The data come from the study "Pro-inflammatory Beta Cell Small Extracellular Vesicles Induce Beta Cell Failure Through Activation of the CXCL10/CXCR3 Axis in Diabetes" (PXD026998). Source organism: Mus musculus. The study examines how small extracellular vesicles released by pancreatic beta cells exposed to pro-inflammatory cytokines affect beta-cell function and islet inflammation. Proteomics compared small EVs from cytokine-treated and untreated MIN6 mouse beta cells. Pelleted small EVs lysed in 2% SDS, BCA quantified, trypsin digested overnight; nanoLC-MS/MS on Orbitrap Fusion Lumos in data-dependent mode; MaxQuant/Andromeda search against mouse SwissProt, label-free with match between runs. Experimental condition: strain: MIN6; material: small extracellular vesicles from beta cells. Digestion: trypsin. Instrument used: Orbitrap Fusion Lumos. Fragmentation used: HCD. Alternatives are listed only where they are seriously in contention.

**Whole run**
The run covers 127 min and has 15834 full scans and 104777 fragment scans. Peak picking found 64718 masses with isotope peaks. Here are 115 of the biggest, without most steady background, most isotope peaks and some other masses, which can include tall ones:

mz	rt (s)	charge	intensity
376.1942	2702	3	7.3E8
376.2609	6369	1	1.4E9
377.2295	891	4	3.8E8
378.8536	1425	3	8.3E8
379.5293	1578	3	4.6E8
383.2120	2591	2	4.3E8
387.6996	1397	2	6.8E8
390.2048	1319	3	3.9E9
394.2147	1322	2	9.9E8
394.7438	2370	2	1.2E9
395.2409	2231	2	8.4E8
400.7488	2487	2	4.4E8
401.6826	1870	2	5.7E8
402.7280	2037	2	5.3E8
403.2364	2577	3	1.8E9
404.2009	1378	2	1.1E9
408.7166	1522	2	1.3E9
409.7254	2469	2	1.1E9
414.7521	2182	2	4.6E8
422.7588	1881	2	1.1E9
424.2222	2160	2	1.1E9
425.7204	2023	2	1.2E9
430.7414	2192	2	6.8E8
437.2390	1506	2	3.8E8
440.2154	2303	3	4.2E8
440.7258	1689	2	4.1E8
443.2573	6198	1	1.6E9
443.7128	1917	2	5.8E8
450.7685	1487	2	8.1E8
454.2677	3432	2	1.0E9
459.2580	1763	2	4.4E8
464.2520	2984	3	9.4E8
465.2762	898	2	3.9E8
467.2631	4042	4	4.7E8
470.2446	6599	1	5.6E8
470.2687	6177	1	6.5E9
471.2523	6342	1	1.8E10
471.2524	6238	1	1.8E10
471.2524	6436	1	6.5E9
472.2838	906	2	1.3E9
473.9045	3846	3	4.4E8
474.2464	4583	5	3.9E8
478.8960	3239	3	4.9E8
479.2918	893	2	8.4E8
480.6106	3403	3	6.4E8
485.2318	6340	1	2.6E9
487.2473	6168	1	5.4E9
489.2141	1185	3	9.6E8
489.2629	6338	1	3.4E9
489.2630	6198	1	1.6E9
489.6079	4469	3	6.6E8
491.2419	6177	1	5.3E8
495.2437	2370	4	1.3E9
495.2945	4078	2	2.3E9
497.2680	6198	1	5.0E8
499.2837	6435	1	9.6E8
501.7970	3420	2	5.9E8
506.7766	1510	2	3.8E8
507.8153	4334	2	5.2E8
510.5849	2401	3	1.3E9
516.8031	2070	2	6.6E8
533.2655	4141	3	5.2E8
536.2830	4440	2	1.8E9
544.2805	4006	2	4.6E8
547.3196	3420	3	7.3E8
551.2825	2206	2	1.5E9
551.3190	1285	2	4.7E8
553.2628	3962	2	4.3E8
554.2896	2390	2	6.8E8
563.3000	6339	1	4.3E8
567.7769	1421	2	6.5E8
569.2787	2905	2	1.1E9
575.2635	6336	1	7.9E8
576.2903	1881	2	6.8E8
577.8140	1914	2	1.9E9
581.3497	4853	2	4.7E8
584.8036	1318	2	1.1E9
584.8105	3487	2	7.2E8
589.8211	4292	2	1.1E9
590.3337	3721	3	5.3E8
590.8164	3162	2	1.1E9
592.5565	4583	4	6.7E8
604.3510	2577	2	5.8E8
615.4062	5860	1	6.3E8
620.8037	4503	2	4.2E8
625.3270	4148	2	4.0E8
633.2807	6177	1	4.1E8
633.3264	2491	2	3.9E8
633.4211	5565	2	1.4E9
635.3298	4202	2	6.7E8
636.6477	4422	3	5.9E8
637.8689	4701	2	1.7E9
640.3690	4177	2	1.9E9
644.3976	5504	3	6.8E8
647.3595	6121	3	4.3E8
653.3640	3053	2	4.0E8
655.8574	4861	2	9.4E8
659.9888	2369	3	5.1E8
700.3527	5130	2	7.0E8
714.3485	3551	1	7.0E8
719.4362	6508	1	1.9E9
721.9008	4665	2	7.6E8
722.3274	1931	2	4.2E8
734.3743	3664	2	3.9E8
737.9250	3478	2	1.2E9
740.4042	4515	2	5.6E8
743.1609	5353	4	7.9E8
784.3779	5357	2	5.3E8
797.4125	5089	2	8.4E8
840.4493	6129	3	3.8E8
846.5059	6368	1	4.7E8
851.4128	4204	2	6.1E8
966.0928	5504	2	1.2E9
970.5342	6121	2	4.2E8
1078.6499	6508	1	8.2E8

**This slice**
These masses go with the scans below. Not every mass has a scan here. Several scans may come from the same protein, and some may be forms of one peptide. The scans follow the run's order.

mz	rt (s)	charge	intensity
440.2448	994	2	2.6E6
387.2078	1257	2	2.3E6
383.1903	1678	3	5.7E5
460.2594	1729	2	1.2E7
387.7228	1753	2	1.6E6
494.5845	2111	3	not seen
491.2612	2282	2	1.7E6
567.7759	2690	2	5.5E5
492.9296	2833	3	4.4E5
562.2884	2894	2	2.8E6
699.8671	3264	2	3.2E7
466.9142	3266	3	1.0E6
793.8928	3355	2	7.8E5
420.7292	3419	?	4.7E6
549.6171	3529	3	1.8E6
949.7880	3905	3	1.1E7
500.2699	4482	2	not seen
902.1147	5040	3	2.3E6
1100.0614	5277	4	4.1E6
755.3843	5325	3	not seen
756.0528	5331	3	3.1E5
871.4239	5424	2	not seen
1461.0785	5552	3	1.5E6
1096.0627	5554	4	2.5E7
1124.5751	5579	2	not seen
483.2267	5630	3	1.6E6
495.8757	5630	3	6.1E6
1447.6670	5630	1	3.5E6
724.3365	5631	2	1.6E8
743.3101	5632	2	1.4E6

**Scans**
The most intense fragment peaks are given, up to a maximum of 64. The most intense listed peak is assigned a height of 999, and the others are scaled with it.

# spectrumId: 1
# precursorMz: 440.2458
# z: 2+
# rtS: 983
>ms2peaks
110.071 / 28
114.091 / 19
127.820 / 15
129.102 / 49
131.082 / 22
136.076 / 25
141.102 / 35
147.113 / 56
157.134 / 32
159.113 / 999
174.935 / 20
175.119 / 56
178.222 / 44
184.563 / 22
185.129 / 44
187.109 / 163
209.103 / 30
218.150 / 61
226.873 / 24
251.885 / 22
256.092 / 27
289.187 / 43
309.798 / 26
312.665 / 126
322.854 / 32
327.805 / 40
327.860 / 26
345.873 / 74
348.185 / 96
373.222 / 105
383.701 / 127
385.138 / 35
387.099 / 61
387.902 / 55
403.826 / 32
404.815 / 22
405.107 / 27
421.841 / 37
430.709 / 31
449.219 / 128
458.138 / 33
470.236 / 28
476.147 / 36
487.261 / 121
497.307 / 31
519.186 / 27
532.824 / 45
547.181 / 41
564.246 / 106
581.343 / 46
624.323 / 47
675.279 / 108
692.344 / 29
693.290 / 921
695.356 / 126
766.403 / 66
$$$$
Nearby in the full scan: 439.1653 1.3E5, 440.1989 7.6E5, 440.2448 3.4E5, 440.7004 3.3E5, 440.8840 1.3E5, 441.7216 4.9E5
Proposed sequence: IAAHNPTR
Confidence: near certain, 99%
Protein: Protein tweety homolog 2 (Ttyh2, Q3TH73)
Matched peaks: 110.07 [immonium H]; 157.13 [a(2)]; 175.12 [y(1)]; 185.13 [b(2)]; 312.67 [y(5)(2+)]; 348.19 [y(6)(2+)]; 373.22 [y(3)]; 383.70 [y(7)(2+)]; 470.24 [y(4)-17]; 487.26 [y(4)]; 624.32 [y(5)]; 695.36 [y(6)]; 766.40 [y(7)]
Apparently also in the isolation window: SVEDC[Carbamidomethyl]AAK [z=2] - 147.11 [y(1)]; 187.11 [b(2)]; 218.15 [y(2)]; 289.19 [y(3)]; 449.22 [y(4)]; 564.25 [y(5)]; 693.29 [y(6)]

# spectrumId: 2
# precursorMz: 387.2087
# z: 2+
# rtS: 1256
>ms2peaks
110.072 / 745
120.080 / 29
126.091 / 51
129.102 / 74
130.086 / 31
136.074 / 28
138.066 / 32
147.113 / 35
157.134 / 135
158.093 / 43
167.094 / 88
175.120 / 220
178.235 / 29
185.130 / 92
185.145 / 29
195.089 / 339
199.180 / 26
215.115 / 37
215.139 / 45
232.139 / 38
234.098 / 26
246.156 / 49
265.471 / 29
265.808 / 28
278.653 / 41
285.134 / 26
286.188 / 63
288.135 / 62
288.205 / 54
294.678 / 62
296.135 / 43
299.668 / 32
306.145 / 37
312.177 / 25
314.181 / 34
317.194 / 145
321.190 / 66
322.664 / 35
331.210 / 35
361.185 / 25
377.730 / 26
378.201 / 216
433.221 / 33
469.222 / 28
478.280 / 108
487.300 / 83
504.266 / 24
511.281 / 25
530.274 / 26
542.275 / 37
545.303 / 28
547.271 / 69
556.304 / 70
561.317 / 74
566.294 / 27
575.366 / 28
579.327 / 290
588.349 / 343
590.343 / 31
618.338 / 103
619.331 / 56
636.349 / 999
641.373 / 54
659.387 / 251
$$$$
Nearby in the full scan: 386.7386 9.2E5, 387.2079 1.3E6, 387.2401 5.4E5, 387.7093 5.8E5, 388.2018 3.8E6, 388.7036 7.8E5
Proposed sequence: HGTFVGR
Confidence: near certain, 99%
Protein: Protocadherin alpha-10 (Pcdha10, Q91Y20) (or a close relative)
Matched peaks: 110.07 [immonium H]; 120.08 [immonium F]; 158.09 [y(1)-17]; 167.09 [a(2)]; 175.12 [y(1)]; 195.09 [b(2)]; 215.12 [y(2)-17]; 232.14 [y(2)]; 288.14 [internal GTF-18]; 296.14 [b(3)]; 306.15 [internal GTF]; 314.18 [y(3)-17]; 331.21 [y(3)]; 378.20 [parent-18(2+)]; 478.28 [y(4)]; 542.28 [b(5)]; 561.32 [y(5)-18]; 579.33 [y(5)]; 618.34 [y(6)-18]; 636.35 [y(6)]

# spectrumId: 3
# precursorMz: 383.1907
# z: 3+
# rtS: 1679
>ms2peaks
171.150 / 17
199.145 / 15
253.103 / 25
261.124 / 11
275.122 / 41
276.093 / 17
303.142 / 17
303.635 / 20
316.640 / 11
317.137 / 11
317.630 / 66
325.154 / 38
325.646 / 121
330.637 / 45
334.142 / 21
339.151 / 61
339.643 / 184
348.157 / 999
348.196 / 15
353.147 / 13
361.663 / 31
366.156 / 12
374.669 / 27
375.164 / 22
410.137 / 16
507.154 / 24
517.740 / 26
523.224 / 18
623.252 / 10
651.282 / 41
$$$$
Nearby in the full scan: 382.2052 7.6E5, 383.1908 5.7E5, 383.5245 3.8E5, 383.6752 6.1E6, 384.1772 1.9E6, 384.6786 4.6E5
Proposed sequence: IDREELC[Carbamidomethyl]GR
Confidence: toss-up, 45%
Also possible: IDREEIC[Carbamidomethyl]GR [long shot, 15%]
The I/L forms fit the peaks equally well.
Protein: Protocadherin alpha-10 (Pcdha10, Q91Y20) (or a close relative), if the peptide is right
Matched peaks, taking the likeliest candidate: 517.74 [y(8)(2+)]

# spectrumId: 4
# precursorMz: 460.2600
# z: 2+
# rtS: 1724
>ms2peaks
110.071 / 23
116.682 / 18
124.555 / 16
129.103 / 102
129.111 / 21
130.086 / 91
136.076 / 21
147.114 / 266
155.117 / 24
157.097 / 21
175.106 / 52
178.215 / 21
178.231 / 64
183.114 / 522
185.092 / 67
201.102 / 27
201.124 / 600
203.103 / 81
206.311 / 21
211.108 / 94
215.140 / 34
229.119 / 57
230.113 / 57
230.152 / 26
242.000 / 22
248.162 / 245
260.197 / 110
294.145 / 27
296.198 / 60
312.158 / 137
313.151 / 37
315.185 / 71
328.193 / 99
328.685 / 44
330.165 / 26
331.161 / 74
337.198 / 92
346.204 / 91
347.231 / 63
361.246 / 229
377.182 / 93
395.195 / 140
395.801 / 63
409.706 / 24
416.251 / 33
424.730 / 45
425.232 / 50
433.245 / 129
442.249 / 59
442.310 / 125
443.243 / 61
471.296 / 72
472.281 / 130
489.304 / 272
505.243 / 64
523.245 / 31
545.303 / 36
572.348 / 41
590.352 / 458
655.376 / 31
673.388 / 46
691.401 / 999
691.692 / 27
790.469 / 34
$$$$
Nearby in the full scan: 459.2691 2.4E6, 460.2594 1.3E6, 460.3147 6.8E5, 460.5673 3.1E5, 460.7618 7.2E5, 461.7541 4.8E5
Proposed sequence: EVTTQLTK
Confidence: near certain, 99%
Protein: Protein tweety homolog 2 (Ttyh2, Q3TH73)
Matched peaks: 129.10 [y(1)-18]; 130.09 [y(1)-17]; 147.11 [y(1)]; 175.11 [internal TT-28]; 185.09 [internal TT-18]; 201.12 [a(2)]; 203.10 [internal TT]; 211.11 [b(2)-18]; 215.14 [internal LT]; 229.12 [b(2)]; 230.11 [internal TQ]; 230.15 [y(2)-18]; 248.16 [y(2)]; 312.16 [b(3)-18]; 313.15 [internal TTQ-18]; 330.17 [b(3)]; 331.16 [internal TTQ]; 337.20 [y(6)-18(2+)]; 346.20 [y(6)(2+)]; 361.25 [y(3)]; 471.30 [y(4)-18]; 472.28 [y(4)-17]; 489.30 [y(4)]; 590.35 [y(5)]; 673.39 [y(6)-18]; 691.40 [y(6)]; 790.47 [y(7)]

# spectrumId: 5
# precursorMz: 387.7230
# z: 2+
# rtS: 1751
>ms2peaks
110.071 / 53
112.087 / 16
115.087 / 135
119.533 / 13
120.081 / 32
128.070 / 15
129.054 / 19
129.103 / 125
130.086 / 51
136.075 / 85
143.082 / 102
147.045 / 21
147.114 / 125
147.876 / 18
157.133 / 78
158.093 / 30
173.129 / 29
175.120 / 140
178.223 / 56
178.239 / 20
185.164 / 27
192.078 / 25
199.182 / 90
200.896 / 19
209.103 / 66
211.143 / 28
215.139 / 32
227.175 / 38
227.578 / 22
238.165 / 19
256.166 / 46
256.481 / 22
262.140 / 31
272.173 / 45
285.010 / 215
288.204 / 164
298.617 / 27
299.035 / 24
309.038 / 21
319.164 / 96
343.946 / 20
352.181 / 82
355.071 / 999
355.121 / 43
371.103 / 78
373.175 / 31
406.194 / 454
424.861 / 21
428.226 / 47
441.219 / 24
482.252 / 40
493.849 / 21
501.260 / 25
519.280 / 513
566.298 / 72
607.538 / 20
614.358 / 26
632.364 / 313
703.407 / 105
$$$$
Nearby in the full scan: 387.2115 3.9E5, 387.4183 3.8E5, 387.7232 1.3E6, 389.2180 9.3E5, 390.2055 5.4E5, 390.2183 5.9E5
Proposed sequence: AAILSGDK
Confidence: near certain, 99%
Protein: Heat shock cognate 71 kDa protein (Hspa8, P63017)
Matched peaks: 115.09 [a(2)]; 129.10 [y(1)-18]; 130.09 [y(1)-17]; 143.08 [b(2)]; 147.11 [y(1)]; 256.17 [b(3)]; 262.14 [y(2)]; 319.16 [y(3)]; 373.18 [internal LSGD]; 406.19 [y(4)]; 519.28 [y(5)]; 614.36 [y(6)-18]; 632.36 [y(6)]; 703.41 [y(7)]

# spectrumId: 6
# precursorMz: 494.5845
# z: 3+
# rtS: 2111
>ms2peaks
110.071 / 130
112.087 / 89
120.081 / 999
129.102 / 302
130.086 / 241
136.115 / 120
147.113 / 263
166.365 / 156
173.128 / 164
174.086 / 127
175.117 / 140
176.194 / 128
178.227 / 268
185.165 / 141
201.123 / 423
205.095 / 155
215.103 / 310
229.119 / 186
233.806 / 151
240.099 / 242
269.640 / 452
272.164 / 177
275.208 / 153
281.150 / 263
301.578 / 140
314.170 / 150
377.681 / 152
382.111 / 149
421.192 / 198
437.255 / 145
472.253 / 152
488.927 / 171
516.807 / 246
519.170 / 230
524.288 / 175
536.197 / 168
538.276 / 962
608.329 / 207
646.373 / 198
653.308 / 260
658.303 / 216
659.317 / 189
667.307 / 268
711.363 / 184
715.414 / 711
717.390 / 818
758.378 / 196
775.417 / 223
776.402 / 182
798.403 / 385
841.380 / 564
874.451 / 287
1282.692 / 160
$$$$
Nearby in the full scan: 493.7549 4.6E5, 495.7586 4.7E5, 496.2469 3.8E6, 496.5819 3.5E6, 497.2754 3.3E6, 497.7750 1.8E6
Proposed sequence: QQALTVSTDPEHR
Confidence: very likely, 85%
Protein: Coatomer subunit beta' (Copb2, O55029)
Matched peaks: 110.07 [immonium H]; 112.09 [immonium R-17]; 175.12 [y(1)]; 240.10 [b(2)-17]; 269.64 [y(4)(2+)]; 377.68 [y(6)(2+)]; 421.19 [y(7)(2+)]; 524.29 [b(5)-18]; 538.28 [y(4)]; 653.31 [y(5)]; 711.36 [b(7)-17]; 841.38 [y(7)]

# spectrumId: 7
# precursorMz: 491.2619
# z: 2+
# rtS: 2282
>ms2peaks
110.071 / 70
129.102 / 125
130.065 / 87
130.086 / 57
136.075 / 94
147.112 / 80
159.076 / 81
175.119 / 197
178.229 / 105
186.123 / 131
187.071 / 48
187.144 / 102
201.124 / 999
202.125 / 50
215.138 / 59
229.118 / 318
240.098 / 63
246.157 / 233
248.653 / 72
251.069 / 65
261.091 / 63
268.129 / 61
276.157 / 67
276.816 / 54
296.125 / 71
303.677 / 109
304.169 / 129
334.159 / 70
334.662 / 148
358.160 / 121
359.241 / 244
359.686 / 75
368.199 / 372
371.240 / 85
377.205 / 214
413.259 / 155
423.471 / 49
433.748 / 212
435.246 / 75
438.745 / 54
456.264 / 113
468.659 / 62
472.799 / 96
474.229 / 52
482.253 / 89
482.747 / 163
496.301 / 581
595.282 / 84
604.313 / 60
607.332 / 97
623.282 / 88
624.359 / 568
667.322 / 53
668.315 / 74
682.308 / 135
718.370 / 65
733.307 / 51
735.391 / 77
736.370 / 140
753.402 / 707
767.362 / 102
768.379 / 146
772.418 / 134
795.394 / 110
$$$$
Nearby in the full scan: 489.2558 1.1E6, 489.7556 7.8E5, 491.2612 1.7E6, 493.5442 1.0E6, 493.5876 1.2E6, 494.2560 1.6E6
Proposed sequence: DLEQHLAR
Confidence: near certain, 99%
Protein: Protein tweety homolog 2 (Ttyh2, Q3TH73)
Matched peaks: 110.07 [immonium H]; 175.12 [y(1)]; 201.12 [a(2)]; 202.13 [a(2) M+1]; 229.12 [b(2)]; 246.16 [y(2)]; 248.65 [y(4)(2+)]; 304.17 [y(5)-17(2+)]; 358.16 [b(3)]; 359.24 [y(3)]; 368.20 [y(6)-18(2+)]; 377.21 [y(6)(2+)]; 433.75 [y(7)(2+)]; 482.25 [parent-18(2+)]; 482.75 [parent-17(2+)]; 496.30 [y(4)]; 595.28 [a(5)]; 607.33 [y(5)-17]; 623.28 [b(5)]; 624.36 [y(5)]; 735.39 [y(6)-18]; 736.37 [b(6)]; 753.40 [y(6)]

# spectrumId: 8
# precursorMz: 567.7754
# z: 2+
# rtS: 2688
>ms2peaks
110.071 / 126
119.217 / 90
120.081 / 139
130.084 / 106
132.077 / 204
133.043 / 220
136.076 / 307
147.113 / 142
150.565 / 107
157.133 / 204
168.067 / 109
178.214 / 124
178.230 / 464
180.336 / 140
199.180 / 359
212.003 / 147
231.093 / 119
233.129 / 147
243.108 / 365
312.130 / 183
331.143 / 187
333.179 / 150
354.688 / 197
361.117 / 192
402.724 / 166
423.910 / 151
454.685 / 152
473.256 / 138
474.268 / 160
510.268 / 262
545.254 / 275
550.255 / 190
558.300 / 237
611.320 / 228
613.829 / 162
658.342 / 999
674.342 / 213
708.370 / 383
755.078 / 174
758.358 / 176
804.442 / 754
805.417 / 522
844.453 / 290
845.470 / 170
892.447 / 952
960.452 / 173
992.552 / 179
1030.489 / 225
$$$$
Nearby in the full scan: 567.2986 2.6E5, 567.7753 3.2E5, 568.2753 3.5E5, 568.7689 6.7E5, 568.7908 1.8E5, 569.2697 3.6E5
Proposed sequence: NQSFPLDADK
Confidence: likely, 80%
Protein: Phospholipid-transporting ATPase IC (Atp8b1, Q148W0), if the peptide is right
Matched peaks: 120.08 [immonium F]; 130.08 [y(1)-17]; 147.11 [y(1)]; 243.11 [b(2)]; 312.13 [b(3)-18]; 333.18 [y(3)]; 658.34 [y(6)]; 805.42 [y(7)]; 892.45 [y(8)]

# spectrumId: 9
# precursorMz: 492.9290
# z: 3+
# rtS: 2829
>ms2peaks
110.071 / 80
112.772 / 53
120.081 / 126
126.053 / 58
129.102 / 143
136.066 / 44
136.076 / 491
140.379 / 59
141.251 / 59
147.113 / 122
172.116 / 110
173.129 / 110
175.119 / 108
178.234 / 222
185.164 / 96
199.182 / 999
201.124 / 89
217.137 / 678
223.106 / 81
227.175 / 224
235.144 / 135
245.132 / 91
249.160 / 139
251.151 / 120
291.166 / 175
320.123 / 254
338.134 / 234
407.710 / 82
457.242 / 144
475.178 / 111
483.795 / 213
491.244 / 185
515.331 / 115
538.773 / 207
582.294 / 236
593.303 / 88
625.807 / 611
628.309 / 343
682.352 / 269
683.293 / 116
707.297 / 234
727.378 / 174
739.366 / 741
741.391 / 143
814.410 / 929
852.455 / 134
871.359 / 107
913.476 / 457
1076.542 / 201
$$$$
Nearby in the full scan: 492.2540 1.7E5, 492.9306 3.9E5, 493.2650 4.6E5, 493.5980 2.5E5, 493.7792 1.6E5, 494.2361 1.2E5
Proposed sequence: LLSSYVSVHAESGK
Confidence: near certain, 99%
Protein: Protocadherin alpha-10 (Pcdha10, Q91Y20) (or a close relative)
Matched peaks: 110.07 [immonium H]; 129.10 [y(1)-18]; 136.08 [immonium Y]; 147.11 [y(1)]; 173.13 [internal LS-28]; 199.18 [a(2)]; 201.12 [internal LS]; 227.18 [b(2)]; 291.17 [y(3)]; 320.12 [internal SSY-18]; 338.13 [internal SSY]; 407.71 [y(8)(2+)]; 457.24 [y(9)(2+)]; 491.24 [y(5)]; 538.77 [y(10)(2+)]; 582.29 [y(11)(2+)]; 625.81 [y(12)(2+)]; 628.31 [y(6)]; 682.35 [y(13)(2+)]; 727.38 [y(7)]; 814.41 [y(8)]; 913.48 [y(9)]; 1076.54 [y(10)]

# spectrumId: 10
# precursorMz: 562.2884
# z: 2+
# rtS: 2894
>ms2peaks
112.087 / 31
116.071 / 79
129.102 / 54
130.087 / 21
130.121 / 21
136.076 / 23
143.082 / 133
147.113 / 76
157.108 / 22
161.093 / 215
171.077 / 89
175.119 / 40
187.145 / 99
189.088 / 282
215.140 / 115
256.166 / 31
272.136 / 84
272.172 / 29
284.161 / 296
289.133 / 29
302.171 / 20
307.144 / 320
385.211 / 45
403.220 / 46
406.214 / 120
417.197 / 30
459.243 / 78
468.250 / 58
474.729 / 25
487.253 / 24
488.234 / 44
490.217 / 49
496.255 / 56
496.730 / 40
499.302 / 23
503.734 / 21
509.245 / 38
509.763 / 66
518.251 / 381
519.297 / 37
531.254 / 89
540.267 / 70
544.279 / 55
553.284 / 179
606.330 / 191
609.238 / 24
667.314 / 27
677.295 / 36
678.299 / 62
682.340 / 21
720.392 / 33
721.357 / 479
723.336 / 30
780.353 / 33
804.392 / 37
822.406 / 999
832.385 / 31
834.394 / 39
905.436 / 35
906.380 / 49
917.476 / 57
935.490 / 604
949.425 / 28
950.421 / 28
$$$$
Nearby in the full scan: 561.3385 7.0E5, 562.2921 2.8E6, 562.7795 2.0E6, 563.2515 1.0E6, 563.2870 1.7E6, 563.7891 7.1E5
Proposed sequence: STLTDSLVC[Carbamidomethyl]K
Confidence: near certain, 99%
Protein: Elongation factor 2 (Eef2, P58252)
Matched peaks: 129.10 [y(1)-18]; 130.09 [y(1)-17]; 147.11 [y(1)]; 161.09 [a(2)]; 171.08 [b(2)-18]; 187.15 [internal TL-28]; 189.09 [b(2)]; 215.14 [internal TL]; 284.16 [b(3)-18]; 289.13 [y(2)-18]; 302.17 [b(3)]; 307.14 [y(2)]; 385.21 [b(4)-18]; 403.22 [b(4)]; 406.21 [y(3)]; 417.20 [internal LTDS]; 459.24 [y(8)-18(2+)]; 468.25 [y(8)(2+)]; 509.76 [y(9)-18(2+)]; 518.25 [b(5)]; 519.30 [y(4)]; 553.28 [parent-18(2+)]; 606.33 [y(5)]; 721.36 [y(6)]; 804.39 [y(7)-18]; 822.41 [y(7)]; 917.48 [y(8)-18]; 935.49 [y(8)]

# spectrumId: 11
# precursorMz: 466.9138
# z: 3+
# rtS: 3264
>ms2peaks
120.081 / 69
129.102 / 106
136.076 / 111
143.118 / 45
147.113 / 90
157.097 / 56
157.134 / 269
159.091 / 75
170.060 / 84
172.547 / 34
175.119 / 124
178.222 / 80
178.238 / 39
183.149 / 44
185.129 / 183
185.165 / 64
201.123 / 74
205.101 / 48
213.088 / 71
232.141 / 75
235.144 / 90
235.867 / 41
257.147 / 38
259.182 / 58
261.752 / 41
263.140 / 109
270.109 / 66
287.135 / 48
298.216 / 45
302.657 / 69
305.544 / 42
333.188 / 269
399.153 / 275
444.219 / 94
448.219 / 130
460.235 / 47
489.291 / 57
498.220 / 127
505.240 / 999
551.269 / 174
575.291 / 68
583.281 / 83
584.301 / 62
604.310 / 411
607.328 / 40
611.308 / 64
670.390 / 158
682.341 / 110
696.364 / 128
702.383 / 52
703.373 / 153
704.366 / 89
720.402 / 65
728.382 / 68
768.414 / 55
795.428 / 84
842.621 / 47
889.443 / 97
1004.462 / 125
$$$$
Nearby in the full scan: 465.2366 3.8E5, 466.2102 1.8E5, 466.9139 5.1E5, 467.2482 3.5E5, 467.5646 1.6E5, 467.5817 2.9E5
Proposed sequence: AILPDGEVVGDSAR
Confidence: near certain, 99%
Matched peaks: 129.10 [internal VG-28]; 157.10 [internal VG]; 157.13 [a(2)]; 175.12 [y(1)]; 185.13 [b(2)]; 213.09 [internal PD]; 270.11 [internal PDG]; 298.22 [b(3)]; 302.66 [y(6)(2+)]; 333.19 [y(3)]; 399.15 [internal PDGE]; 448.22 [y(4)]; 498.22 [internal PDGEV]; 505.24 [y(5)]; 551.27 [y(11)(2+)]; 604.31 [y(6)]; 696.36 [b(7)]; 703.37 [y(7)]; 795.43 [b(8)]; 889.44 [y(9)]; 1004.46 [y(10)]

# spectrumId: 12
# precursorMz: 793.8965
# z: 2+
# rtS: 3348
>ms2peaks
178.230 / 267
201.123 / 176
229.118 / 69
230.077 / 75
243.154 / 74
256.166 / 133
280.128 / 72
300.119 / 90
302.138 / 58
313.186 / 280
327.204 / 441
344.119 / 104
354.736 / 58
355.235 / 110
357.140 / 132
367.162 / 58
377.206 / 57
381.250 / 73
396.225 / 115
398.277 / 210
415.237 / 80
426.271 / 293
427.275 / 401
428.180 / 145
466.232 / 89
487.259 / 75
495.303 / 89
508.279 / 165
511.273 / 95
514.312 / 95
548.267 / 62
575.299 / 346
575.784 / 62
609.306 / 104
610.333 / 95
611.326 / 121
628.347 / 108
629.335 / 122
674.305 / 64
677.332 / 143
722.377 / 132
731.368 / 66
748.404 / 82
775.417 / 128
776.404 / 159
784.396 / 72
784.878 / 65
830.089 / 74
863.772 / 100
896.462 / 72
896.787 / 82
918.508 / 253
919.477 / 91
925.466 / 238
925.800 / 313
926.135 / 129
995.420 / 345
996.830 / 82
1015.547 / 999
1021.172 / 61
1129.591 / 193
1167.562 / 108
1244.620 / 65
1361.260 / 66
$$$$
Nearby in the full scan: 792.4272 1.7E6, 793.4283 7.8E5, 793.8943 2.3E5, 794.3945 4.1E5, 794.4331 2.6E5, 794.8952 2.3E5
Proposed sequence: DINDNPPVFPTTEK
Confidence: very likely, 90%
Protein: Protocadherin alpha-10 (Pcdha10, Q91Y20)
Matched peaks: 201.12 [a(2)]; 229.12 [b(2)]; 344.12 [internal NDN]; 377.21 [y(3)]; 508.28 [y(9)(2+)]; 575.30 [y(5)]; 722.38 [y(6)]; 784.88 [parent-18(2+)]; 918.51 [y(8)]; 1015.55 [y(9)]; 1129.59 [y(10)]; 1244.62 [y(11)]

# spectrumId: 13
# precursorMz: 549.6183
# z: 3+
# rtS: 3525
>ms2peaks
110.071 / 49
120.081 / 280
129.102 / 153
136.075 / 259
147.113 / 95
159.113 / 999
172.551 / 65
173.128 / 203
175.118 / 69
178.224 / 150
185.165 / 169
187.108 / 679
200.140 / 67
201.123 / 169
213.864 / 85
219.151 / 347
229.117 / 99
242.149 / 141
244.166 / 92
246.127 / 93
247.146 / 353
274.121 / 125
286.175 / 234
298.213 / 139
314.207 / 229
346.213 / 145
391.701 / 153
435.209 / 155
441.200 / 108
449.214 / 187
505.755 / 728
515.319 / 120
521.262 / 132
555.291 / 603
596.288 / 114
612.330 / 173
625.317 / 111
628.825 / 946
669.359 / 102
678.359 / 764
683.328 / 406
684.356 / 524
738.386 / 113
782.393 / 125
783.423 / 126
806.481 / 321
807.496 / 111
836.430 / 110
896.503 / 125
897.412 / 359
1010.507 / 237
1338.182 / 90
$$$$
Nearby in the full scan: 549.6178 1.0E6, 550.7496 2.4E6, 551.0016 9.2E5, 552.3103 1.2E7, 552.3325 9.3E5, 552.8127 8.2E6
Proposed sequence: none found

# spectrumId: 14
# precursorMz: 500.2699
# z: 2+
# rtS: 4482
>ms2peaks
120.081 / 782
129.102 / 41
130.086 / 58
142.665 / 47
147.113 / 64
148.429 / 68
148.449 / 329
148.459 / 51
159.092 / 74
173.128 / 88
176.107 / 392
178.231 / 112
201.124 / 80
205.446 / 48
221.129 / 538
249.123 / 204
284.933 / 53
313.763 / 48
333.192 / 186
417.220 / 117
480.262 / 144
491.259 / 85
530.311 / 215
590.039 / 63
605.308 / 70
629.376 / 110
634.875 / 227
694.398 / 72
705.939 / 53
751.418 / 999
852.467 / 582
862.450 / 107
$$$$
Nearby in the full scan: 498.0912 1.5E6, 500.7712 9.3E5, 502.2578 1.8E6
Proposed sequence: FTGTLFWK
Confidence: near certain, 99%
Protein: Phospholipid-transporting ATPase IC (Atp8b1, Q148W0)
Matched peaks: 120.08 [immonium F]; 129.10 [y(1)-18]; 130.09 [y(1)-17]; 147.11 [y(1)]; 159.09 [immonium W]; 221.13 [a(2)]; 249.12 [b(2)]; 333.19 [y(2)]; 480.26 [y(3)]; 491.26 [parent-18(2+)]; 694.40 [y(5)]; 751.42 [y(6)]; 852.47 [y(7)]

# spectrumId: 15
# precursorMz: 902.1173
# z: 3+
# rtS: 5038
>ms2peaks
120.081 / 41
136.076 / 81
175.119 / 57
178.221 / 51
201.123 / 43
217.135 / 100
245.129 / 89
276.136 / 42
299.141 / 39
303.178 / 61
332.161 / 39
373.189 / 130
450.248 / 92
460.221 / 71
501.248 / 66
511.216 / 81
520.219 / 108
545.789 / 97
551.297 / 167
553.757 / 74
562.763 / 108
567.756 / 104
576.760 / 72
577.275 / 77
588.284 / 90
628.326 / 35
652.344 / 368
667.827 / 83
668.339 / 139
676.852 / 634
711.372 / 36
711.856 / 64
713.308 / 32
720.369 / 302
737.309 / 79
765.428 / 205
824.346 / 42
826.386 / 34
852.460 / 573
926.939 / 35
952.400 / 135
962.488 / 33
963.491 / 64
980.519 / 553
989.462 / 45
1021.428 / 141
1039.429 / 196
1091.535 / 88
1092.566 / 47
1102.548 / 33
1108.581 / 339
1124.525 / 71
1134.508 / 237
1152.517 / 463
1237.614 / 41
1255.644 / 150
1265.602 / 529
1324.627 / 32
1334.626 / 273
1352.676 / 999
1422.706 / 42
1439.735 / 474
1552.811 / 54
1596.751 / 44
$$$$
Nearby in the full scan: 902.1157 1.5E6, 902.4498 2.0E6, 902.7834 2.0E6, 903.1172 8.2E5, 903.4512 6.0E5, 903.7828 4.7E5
Proposed sequence: YYLHC[Carbamidomethyl]SQSLISPFQQSLTTFQR
Confidence: near certain, 99%
Protein: Protein tweety homolog 2 (Ttyh2, Q3TH73)
Matched peaks: 120.08 [immonium F]; 136.08 [immonium Y]; 175.12 [y(1)]; 201.12 [internal SL]; 217.14 [internal PF-28]; 245.13 [internal PF]; 276.14 [internal FQ]; 299.14 [a(2)]; 303.18 [y(2)]; 332.16 [internal SPF]; 373.19 [internal PFQ]; 450.25 [y(3)]; 460.22 [internal SPFQ]; 501.25 [internal PFQQ]; 511.22 [b(8)-18(2+)]; 520.22 [b(8)(2+)]; 545.79 [y(9)-18(2+)]; 551.30 [y(4)]; 567.76 [b(9)-18(2+)]; 576.76 [b(9)(2+)]; 577.28 [b(4)]; 628.33 [y(10)(2+)]; 652.34 [y(5)]; 668.34 [y(11)-17(2+)]; 676.85 [y(11)(2+)]; 711.86 [y(12)-17(2+)]; 720.37 [y(12)(2+)]; 737.31 [b(5)]; 765.43 [y(6)]; 824.35 [b(6)]; 852.46 [y(7)]; 926.94 [b(15)(2+)]; 952.40 [b(7)]; 963.49 [y(8)-17]; 980.52 [y(8)]; 1021.43 [b(8)-18]; 1039.43 [b(8)]; 1108.58 [y(9)]; 1124.53 [a(9)]; 1134.51 [b(9)-18]; 1152.52 [b(9)]; 1255.64 [y(10)]; 1265.60 [b(10)]; 1334.63 [b(11)-18]; 1422.71 [y(12)-17]; 1439.74 [y(12)]; 1552.81 [y(13)]; 1596.75 [b(13)]

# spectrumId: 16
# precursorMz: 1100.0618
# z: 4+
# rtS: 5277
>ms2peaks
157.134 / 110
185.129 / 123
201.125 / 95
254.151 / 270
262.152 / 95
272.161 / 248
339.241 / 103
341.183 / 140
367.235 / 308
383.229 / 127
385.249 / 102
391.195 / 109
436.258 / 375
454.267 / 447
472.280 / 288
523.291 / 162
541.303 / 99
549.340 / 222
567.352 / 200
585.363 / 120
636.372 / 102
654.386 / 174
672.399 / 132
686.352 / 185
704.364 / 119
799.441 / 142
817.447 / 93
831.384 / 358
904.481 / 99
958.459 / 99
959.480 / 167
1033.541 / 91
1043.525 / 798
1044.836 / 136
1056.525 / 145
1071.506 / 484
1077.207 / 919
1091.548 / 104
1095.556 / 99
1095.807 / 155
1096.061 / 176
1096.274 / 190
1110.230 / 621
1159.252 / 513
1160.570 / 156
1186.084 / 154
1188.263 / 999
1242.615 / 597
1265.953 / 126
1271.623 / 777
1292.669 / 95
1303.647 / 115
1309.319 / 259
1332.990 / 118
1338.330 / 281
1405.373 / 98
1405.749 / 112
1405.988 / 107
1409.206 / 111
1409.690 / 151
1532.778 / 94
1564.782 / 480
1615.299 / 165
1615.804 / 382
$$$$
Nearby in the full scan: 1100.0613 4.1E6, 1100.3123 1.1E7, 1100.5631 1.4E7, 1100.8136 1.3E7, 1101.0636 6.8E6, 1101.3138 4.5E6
Proposed sequence: ALSLSLSYSFVTPLTSM[Oxidation]VITKPEGQEQSQVAEKPVEDESR
Confidence: near certain, 99%
Matched peaks: 157.13 [a(2)]; 185.13 [b(2)]; 201.13 [internal LS]; 254.15 [b(3)-18]; 262.15 [y(2)]; 272.16 [b(3)]; 367.24 [b(4)-18]; 385.25 [b(4)]; 391.20 [y(3)]; 454.27 [b(5)-18]; 472.28 [b(5)]; 567.35 [b(6)-18]; 585.36 [b(6)]; 654.39 [b(7)-18]; 672.40 [b(7)]; 817.45 [b(8)-18]; 831.38 [y(7)]; 904.48 [b(9)-18]; 958.46 [y(17)(2+)]; 959.48 [y(8)]; 1043.53 [y(28)(3+)]; 1071.51 [y(19)(2+)]; 1077.21 [y(29)(3+)]; 1095.56 [parent-18(4+)]; 1095.81 [parent-17(4+)]; 1096.06 [parent-17(4+) M+1]; 1110.23 [y(30)(3+)]; 1159.25 [y(31)(3+)]; 1186.08 [y(21)(2+)]; 1188.26 [y(32)(3+)]; 1242.62 [y(22)(2+)]; 1271.62 [y(34)(3+)]; 1309.32 [y(35)(3+)]; 1338.33 [y(36)(3+)]; 1409.21 [y(25)(2+)]; 1532.78 [y(28)-64(2+)]; 1564.78 [y(28)(2+)]; 1615.30 [y(29)(2+)]; 1615.80 [y(29)(2+) M+1]

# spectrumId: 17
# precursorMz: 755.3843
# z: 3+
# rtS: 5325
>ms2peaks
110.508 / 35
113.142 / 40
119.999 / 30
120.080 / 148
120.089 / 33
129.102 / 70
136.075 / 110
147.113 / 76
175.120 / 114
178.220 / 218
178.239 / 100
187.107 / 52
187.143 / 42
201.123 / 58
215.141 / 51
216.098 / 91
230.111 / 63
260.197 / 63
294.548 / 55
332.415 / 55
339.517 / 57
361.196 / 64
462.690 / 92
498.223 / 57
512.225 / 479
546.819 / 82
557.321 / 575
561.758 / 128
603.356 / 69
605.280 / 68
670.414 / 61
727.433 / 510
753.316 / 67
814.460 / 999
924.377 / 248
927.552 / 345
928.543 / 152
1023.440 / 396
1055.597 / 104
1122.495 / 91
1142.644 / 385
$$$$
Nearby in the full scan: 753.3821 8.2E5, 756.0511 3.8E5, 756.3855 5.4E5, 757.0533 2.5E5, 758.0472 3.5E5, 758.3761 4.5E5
Proposed sequence: FMQQM[Oxidation]AGNVVSQLSGLPVWR
Confidence: toss-up, 60%
Also possible: FM[Oxidation]QQMAGNVVSQLSGLPVWR [toss-up, 40%]
The peaks do not settle the modification site.
Protein: Protein tweety homolog 2 (Ttyh2, Q3TH73)
Matched peaks, taking the likeliest candidate: 120.08 [immonium F]; 175.12 [y(1)]; 187.11 [internal VS]; 201.12 [internal LS]; 216.10 [internal SQ]; 361.20 [y(2)]; 557.32 [y(4)]; 670.41 [y(5)]; 727.43 [y(6)]; 753.32 [b(6)]; 814.46 [y(7)]; 924.38 [b(8)]; 927.55 [y(8)]; 1023.44 [b(9)]; 1055.60 [y(9)]; 1122.50 [b(10)]; 1142.64 [y(10)]

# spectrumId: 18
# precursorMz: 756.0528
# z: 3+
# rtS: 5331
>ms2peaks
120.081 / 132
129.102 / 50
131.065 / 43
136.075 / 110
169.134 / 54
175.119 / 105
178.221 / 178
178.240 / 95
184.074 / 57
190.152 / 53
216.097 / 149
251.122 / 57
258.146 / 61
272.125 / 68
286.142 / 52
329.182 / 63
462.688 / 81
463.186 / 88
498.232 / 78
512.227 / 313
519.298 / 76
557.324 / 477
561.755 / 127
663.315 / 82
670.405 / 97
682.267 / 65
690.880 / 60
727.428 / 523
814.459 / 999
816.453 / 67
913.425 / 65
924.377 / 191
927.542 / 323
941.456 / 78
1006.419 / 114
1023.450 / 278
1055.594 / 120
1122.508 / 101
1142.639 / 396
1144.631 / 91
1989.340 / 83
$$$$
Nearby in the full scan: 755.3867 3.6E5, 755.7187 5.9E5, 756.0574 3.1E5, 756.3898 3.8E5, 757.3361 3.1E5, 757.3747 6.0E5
Proposed sequence: FMQQM[Oxidation]AGNVVSQLSGLPVWR as its M+2 isotope
Confidence: toss-up, 60%
Also possible: FM[Oxidation]QQMAGNVVSQLSGLPVWR as its M+2 isotope [toss-up, 40%]
The peaks do not settle the modification site.
Protein: Protein tweety homolog 2 (Ttyh2, Q3TH73)
Matched peaks, taking the likeliest candidate: 120.08 [immonium F]; 175.12 [y(1)]; 216.10 [internal SQ]; 251.12 [a(2)]; 258.15 [internal LSG]; 329.18 [internal SQL]; 519.30 [y(9)-18(2+)]; 557.32 [y(4)]; 670.41 [y(5)]; 682.27 [b(5)]; 727.43 [y(6)]; 814.46 [y(7)]; 924.38 [b(8)]; 927.54 [y(8)]; 1006.42 [b(9)-17]; 1023.45 [b(9)]; 1055.59 [y(9)]; 1122.51 [b(10)]; 1142.64 [y(10)]

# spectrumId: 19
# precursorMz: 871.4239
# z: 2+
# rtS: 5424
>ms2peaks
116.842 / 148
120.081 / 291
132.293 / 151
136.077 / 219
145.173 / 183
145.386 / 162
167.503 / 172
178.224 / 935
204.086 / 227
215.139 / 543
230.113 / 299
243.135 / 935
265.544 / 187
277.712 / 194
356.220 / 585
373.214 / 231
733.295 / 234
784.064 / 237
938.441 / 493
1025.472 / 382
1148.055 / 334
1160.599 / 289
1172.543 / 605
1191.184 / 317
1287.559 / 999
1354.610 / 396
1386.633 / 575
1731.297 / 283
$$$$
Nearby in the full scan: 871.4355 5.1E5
Proposed sequence: IELVDFSWNTFADGK
Confidence: very likely, 90%
Protein: Phospholipid-transporting ATPase IC (Atp8b1, Q148W0)
Matched peaks: 120.08 [immonium F]; 215.14 [a(2)]; 243.14 [b(2)]; 356.22 [b(3)]; 938.44 [y(8)]; 1025.47 [y(9)]; 1172.54 [y(10)]; 1287.56 [y(11)]; 1386.63 [y(12)]

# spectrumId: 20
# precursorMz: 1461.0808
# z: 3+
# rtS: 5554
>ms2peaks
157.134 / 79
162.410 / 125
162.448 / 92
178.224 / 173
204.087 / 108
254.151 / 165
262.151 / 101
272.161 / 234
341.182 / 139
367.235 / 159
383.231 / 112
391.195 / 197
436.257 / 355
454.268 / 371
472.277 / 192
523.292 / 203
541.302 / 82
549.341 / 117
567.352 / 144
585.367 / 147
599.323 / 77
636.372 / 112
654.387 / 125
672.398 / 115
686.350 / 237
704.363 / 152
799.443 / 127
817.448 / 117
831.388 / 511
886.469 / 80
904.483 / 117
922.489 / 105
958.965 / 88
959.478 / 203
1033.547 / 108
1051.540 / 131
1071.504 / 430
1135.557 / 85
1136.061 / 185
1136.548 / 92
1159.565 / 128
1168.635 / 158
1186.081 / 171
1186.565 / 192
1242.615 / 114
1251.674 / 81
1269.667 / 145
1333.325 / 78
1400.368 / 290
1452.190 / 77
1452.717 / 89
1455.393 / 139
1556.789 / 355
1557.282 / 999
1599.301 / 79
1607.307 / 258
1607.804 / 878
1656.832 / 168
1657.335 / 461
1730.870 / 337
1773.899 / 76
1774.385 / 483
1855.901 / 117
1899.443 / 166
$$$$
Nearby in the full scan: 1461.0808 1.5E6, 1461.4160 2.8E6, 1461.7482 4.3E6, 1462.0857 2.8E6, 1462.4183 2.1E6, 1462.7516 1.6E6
Compared with scan 16, the neutral mass is about 16.00 Da lighter. Shared peaks include that scan's b(7), y(2), y(3), y(7), y(8), y(19)(2+), y(21)(2+) and y(22)(2+). Shifted by that mass, divided by the ion's charge: that scan's y(28)(2+) to 1556.79, y(29)(2+) to 1607.31.
Proposed sequence: ALSLSLSYSFVTPLTSMVITKPEGQEQSQVAEKPVEDESR
Confidence: very likely, 90%
Matched peaks: 157.13 [a(2)]; 254.15 [b(3)-18]; 262.15 [y(2)]; 272.16 [b(3)]; 367.24 [b(4)-18]; 391.20 [y(3)]; 454.27 [b(5)-18]; 472.28 [b(5)]; 567.35 [b(6)-18]; 585.37 [b(6)]; 654.39 [b(7)-18]; 672.40 [b(7)]; 817.45 [b(8)-18]; 831.39 [y(7)]; 904.48 [b(9)-18]; 922.49 [b(9)]; 959.48 [y(8)]; 1051.54 [b(10)-18]; 1071.50 [y(19)(2+)]; 1135.56 [y(20)(2+)]; 1136.06 [y(20)(2+) M+1]; 1159.57 [y(10)]; 1168.64 [b(11)]; 1186.08 [y(21)(2+)]; 1242.62 [y(22)(2+)]; 1251.67 [b(12)-18]; 1269.67 [b(12)]; 1455.39 [parent-17(3+)]; 1556.79 [y(28)(2+)]; 1557.28 [y(28)(2+) M+1]; 1607.31 [y(29)(2+)]; 1607.80 [y(29)(2+) M+1]; 1656.83 [y(30)(2+)]; 1657.34 [y(30)(2+) M+1]; 1773.90 [y(32)(2+)]

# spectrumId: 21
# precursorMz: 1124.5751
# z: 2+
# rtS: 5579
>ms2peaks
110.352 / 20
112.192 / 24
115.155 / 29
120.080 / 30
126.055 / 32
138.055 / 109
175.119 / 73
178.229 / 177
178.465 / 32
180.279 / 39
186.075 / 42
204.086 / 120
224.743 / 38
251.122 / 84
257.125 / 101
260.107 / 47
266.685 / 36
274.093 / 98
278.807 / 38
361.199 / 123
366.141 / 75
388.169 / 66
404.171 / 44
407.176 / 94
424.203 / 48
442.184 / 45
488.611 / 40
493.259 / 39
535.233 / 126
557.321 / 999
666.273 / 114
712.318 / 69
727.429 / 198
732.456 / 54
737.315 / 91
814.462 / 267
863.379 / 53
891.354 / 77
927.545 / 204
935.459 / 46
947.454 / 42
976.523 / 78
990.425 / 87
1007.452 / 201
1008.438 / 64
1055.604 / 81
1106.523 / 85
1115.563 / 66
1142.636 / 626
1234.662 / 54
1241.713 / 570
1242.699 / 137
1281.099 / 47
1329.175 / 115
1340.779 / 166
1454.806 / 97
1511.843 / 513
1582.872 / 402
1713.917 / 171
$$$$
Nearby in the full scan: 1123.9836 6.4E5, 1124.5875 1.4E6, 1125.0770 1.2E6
Proposed sequence: FMQQMAGNVVSQLSGLPVWR
Confidence: near certain, 99%
Protein: Protein tweety homolog 2 (Ttyh2, Q3TH73)
Matched peaks: 120.08 [immonium F]; 175.12 [y(1)]; 251.12 [a(2)]; 257.13 [internal QQ]; 260.11 [internal MQ]; 361.20 [y(2)]; 388.17 [internal MQQ]; 407.18 [b(3)]; 535.23 [b(4)]; 557.32 [y(4)]; 666.27 [b(5)]; 727.43 [y(6)]; 737.32 [b(6)]; 814.46 [y(7)]; 891.35 [b(8)-17]; 927.55 [y(8)]; 976.52 [y(18)-18(2+)]; 990.43 [b(9)-17]; 1007.45 [b(9)]; 1055.60 [y(9)]; 1106.52 [b(10)]; 1115.56 [parent-18(2+)]; 1142.64 [y(10)]; 1241.71 [y(11)]; 1340.78 [y(12)]; 1454.81 [y(13)]; 1511.84 [y(14)]; 1582.87 [y(15)]; 1713.92 [y(16)]

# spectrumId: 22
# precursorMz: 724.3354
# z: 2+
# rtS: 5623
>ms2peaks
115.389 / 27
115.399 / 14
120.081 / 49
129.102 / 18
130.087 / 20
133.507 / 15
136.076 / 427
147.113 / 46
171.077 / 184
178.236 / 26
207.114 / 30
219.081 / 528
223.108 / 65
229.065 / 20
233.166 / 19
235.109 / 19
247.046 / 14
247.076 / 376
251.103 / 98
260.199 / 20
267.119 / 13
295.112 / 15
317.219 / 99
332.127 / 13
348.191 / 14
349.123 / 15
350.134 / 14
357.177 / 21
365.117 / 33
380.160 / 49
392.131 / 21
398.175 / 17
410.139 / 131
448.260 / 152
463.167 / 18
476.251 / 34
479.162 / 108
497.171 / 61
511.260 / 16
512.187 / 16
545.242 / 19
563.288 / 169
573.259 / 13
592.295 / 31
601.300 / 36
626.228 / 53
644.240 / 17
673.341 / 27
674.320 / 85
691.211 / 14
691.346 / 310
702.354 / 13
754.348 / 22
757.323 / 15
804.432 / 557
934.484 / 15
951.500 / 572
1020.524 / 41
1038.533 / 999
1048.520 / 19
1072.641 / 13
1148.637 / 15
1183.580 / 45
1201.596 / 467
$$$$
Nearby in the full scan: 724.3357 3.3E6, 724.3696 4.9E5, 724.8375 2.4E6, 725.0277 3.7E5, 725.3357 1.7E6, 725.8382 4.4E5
Proposed sequence: DMYSFLQDMGLK
Confidence: near certain, 99%
Matched peaks: 120.08 [immonium F]; 129.10 [y(1)-18]; 130.09 [y(1)-17]; 136.08 [immonium Y]; 147.11 [y(1)]; 207.11 [internal SF-28]; 219.08 [a(2)]; 223.11 [internal YS-28]; 229.07 [b(2)-18]; 235.11 [internal SF]; 247.08 [b(2)]; 251.10 [internal YS]; 260.20 [y(2)]; 267.12 [internal MY-28]; 295.11 [internal MY]; 317.22 [y(3)]; 348.19 [internal SFL]; 357.18 [internal LQD]; 380.16 [internal YSF-18]; 392.13 [b(3)-18]; 398.18 [internal YSF]; 410.14 [b(3)]; 448.26 [y(4)]; 476.25 [y(8)(2+)]; 479.16 [b(4)-18]; 497.17 [b(4)]; 511.26 [y(9)-17(2+)]; 563.29 [y(5)]; 592.30 [y(10)-18(2+)]; 601.30 [y(10)(2+)]; 626.23 [b(5)-18]; 644.24 [b(5)]; 673.34 [y(6)-18]; 674.32 [y(6)-17]; 691.35 [y(6)]; 757.32 [b(6)]; 804.43 [y(7)]; 951.50 [y(8)]; 1020.52 [y(9)-18]; 1038.53 [y(9)]; 1183.58 [y(10)-18]; 1201.60 [y(10)]

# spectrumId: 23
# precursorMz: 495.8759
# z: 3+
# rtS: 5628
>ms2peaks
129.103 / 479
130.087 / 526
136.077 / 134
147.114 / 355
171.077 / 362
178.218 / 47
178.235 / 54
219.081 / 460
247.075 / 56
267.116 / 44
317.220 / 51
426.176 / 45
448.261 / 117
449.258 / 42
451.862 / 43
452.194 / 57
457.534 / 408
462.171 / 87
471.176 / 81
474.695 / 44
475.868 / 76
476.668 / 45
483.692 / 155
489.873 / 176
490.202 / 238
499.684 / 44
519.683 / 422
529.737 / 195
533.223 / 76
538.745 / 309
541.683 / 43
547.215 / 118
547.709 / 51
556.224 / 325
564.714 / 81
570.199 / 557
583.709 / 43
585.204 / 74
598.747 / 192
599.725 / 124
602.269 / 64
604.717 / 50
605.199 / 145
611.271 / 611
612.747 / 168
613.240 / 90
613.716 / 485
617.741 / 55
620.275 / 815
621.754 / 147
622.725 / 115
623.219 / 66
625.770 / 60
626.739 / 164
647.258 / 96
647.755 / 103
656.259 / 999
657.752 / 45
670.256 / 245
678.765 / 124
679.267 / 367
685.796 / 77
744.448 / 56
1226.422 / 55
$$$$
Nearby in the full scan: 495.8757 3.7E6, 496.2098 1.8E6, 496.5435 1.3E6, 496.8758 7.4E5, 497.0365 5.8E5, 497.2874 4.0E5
Compared with scan 22, the neutral mass is about 37.95 Da heavier. Shared peaks include that scan's b(2), y(1), y(3) and y(4). Moved by the same mass, divided by the ion's charge: that scan's y(10)(2+) to 620.28.
Proposed sequence: DMYSFLQDMGLK plus a calcium ion in place of two protons (+37.947 Da), site not determined
Confidence: very likely, 90%
Matched peaks: 129.10 [y(1)-18]; 130.09 [y(1)-17]; 136.08 [immonium Y]; 147.11 [y(1)]; 219.08 [a(2)]; 247.08 [b(2)]; 317.22 [y(3)]; 448.26 [y(4)]; 457.53 [y(11)(3+)]; 489.87 [parent-18(3+)]; 490.20 [parent-17(3+)]; 529.74 [y(9)-18(2+)]; 538.75 [y(9)(2+)]; 611.27 [y(10)-18(2+)]; 620.28 [y(10)(2+)]; 685.80 [y(11)(2+)]; 1226.42 [b(10)]

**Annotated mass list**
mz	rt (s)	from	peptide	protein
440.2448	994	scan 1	IAAHNPTR	Ttyh2
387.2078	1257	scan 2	HGTFVGR	Pcdha10 (or a close relative)
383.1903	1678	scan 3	IDREELC[Carbamidomethyl]GR (only a guess)	Pcdha10 (or a close relative), if the peptide is right
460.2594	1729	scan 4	EVTTQLTK	Ttyh2
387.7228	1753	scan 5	AAILSGDK	Hspa8
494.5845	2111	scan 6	QQALTVSTDPEHR	Copb2
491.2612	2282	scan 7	DLEQHLAR	Ttyh2
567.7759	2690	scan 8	NQSFPLDADK (uncertain)	Atp8b1, if the peptide is right
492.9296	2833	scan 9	LLSSYVSVHAESGK	Pcdha10 (or a close relative)
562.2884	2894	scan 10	STLTDSLVC[Carbamidomethyl]K	Eef2
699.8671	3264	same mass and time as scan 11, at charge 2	AILPDGEVVGDSAR	-
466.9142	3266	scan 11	AILPDGEVVGDSAR	-
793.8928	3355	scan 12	DINDNPPVFPTTEK	Pcdha10
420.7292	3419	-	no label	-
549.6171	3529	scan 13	no label	-
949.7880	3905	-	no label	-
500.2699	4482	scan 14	FTGTLFWK	Atp8b1
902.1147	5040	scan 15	YYLHC[Carbamidomethyl]SQSLISPFQQSLTTFQR	Ttyh2
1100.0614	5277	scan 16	ALSLSLSYSFVTPLTSM[Oxidation]VITKPEGQEQSQVAEKPVEDESR	-
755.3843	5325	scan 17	FMQQM[Oxidation]AGNVVSQLSGLPVWR (site uncertain)	Ttyh2
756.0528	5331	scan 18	FMQQM[Oxidation]AGNVVSQLSGLPVWR as its M+2 isotope (site uncertain)	Ttyh2
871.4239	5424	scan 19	IELVDFSWNTFADGK	Atp8b1
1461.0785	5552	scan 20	ALSLSLSYSFVTPLTSMVITKPEGQEQSQVAEKPVEDESR	-
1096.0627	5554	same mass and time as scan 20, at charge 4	ALSLSLSYSFVTPLTSMVITKPEGQEQSQVAEKPVEDESR	-
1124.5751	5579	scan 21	FMQQMAGNVVSQLSGLPVWR	Ttyh2
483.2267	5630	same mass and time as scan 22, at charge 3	DMYSFLQDMGLK	-
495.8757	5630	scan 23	DMYSFLQDMGLK and a calcium ion in place of two protons (+37.947 Da), position not fixed by the fragments	-
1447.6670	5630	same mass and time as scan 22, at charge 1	DMYSFLQDMGLK	-
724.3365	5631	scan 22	DMYSFLQDMGLK	-
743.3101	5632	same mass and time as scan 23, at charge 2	DMYSFLQDMGLK with a calcium ion in place of two protons (+37.947 Da) (unlocalised)	-

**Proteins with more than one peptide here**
- Scans 1, 4, 7, 15, 17, 18 and 21: 5 peptides of Protein tweety homolog 2 (Ttyh2, Q3TH73). These scans cover residues 149-156, 173-200, 296-317 and 440-447 of its 532 residues.
- Scans 2, 9 and 12: 3 peptides of Protocadherin alpha-10 (Pcdha10, Q91Y20). These scans cover residues 42-48, 126-139 and 504-517 of its 946 residues. 2 of the peptides could also come from a close relative. Scan 3 may belong here too.
- Scans 14 and 19: 2 peptides of Phospholipid-transporting ATPase IC (Atp8b1, Q148W0). These scans cover residues 275-282 and 490-504 of its 1251 residues. Scan 8 may belong here too.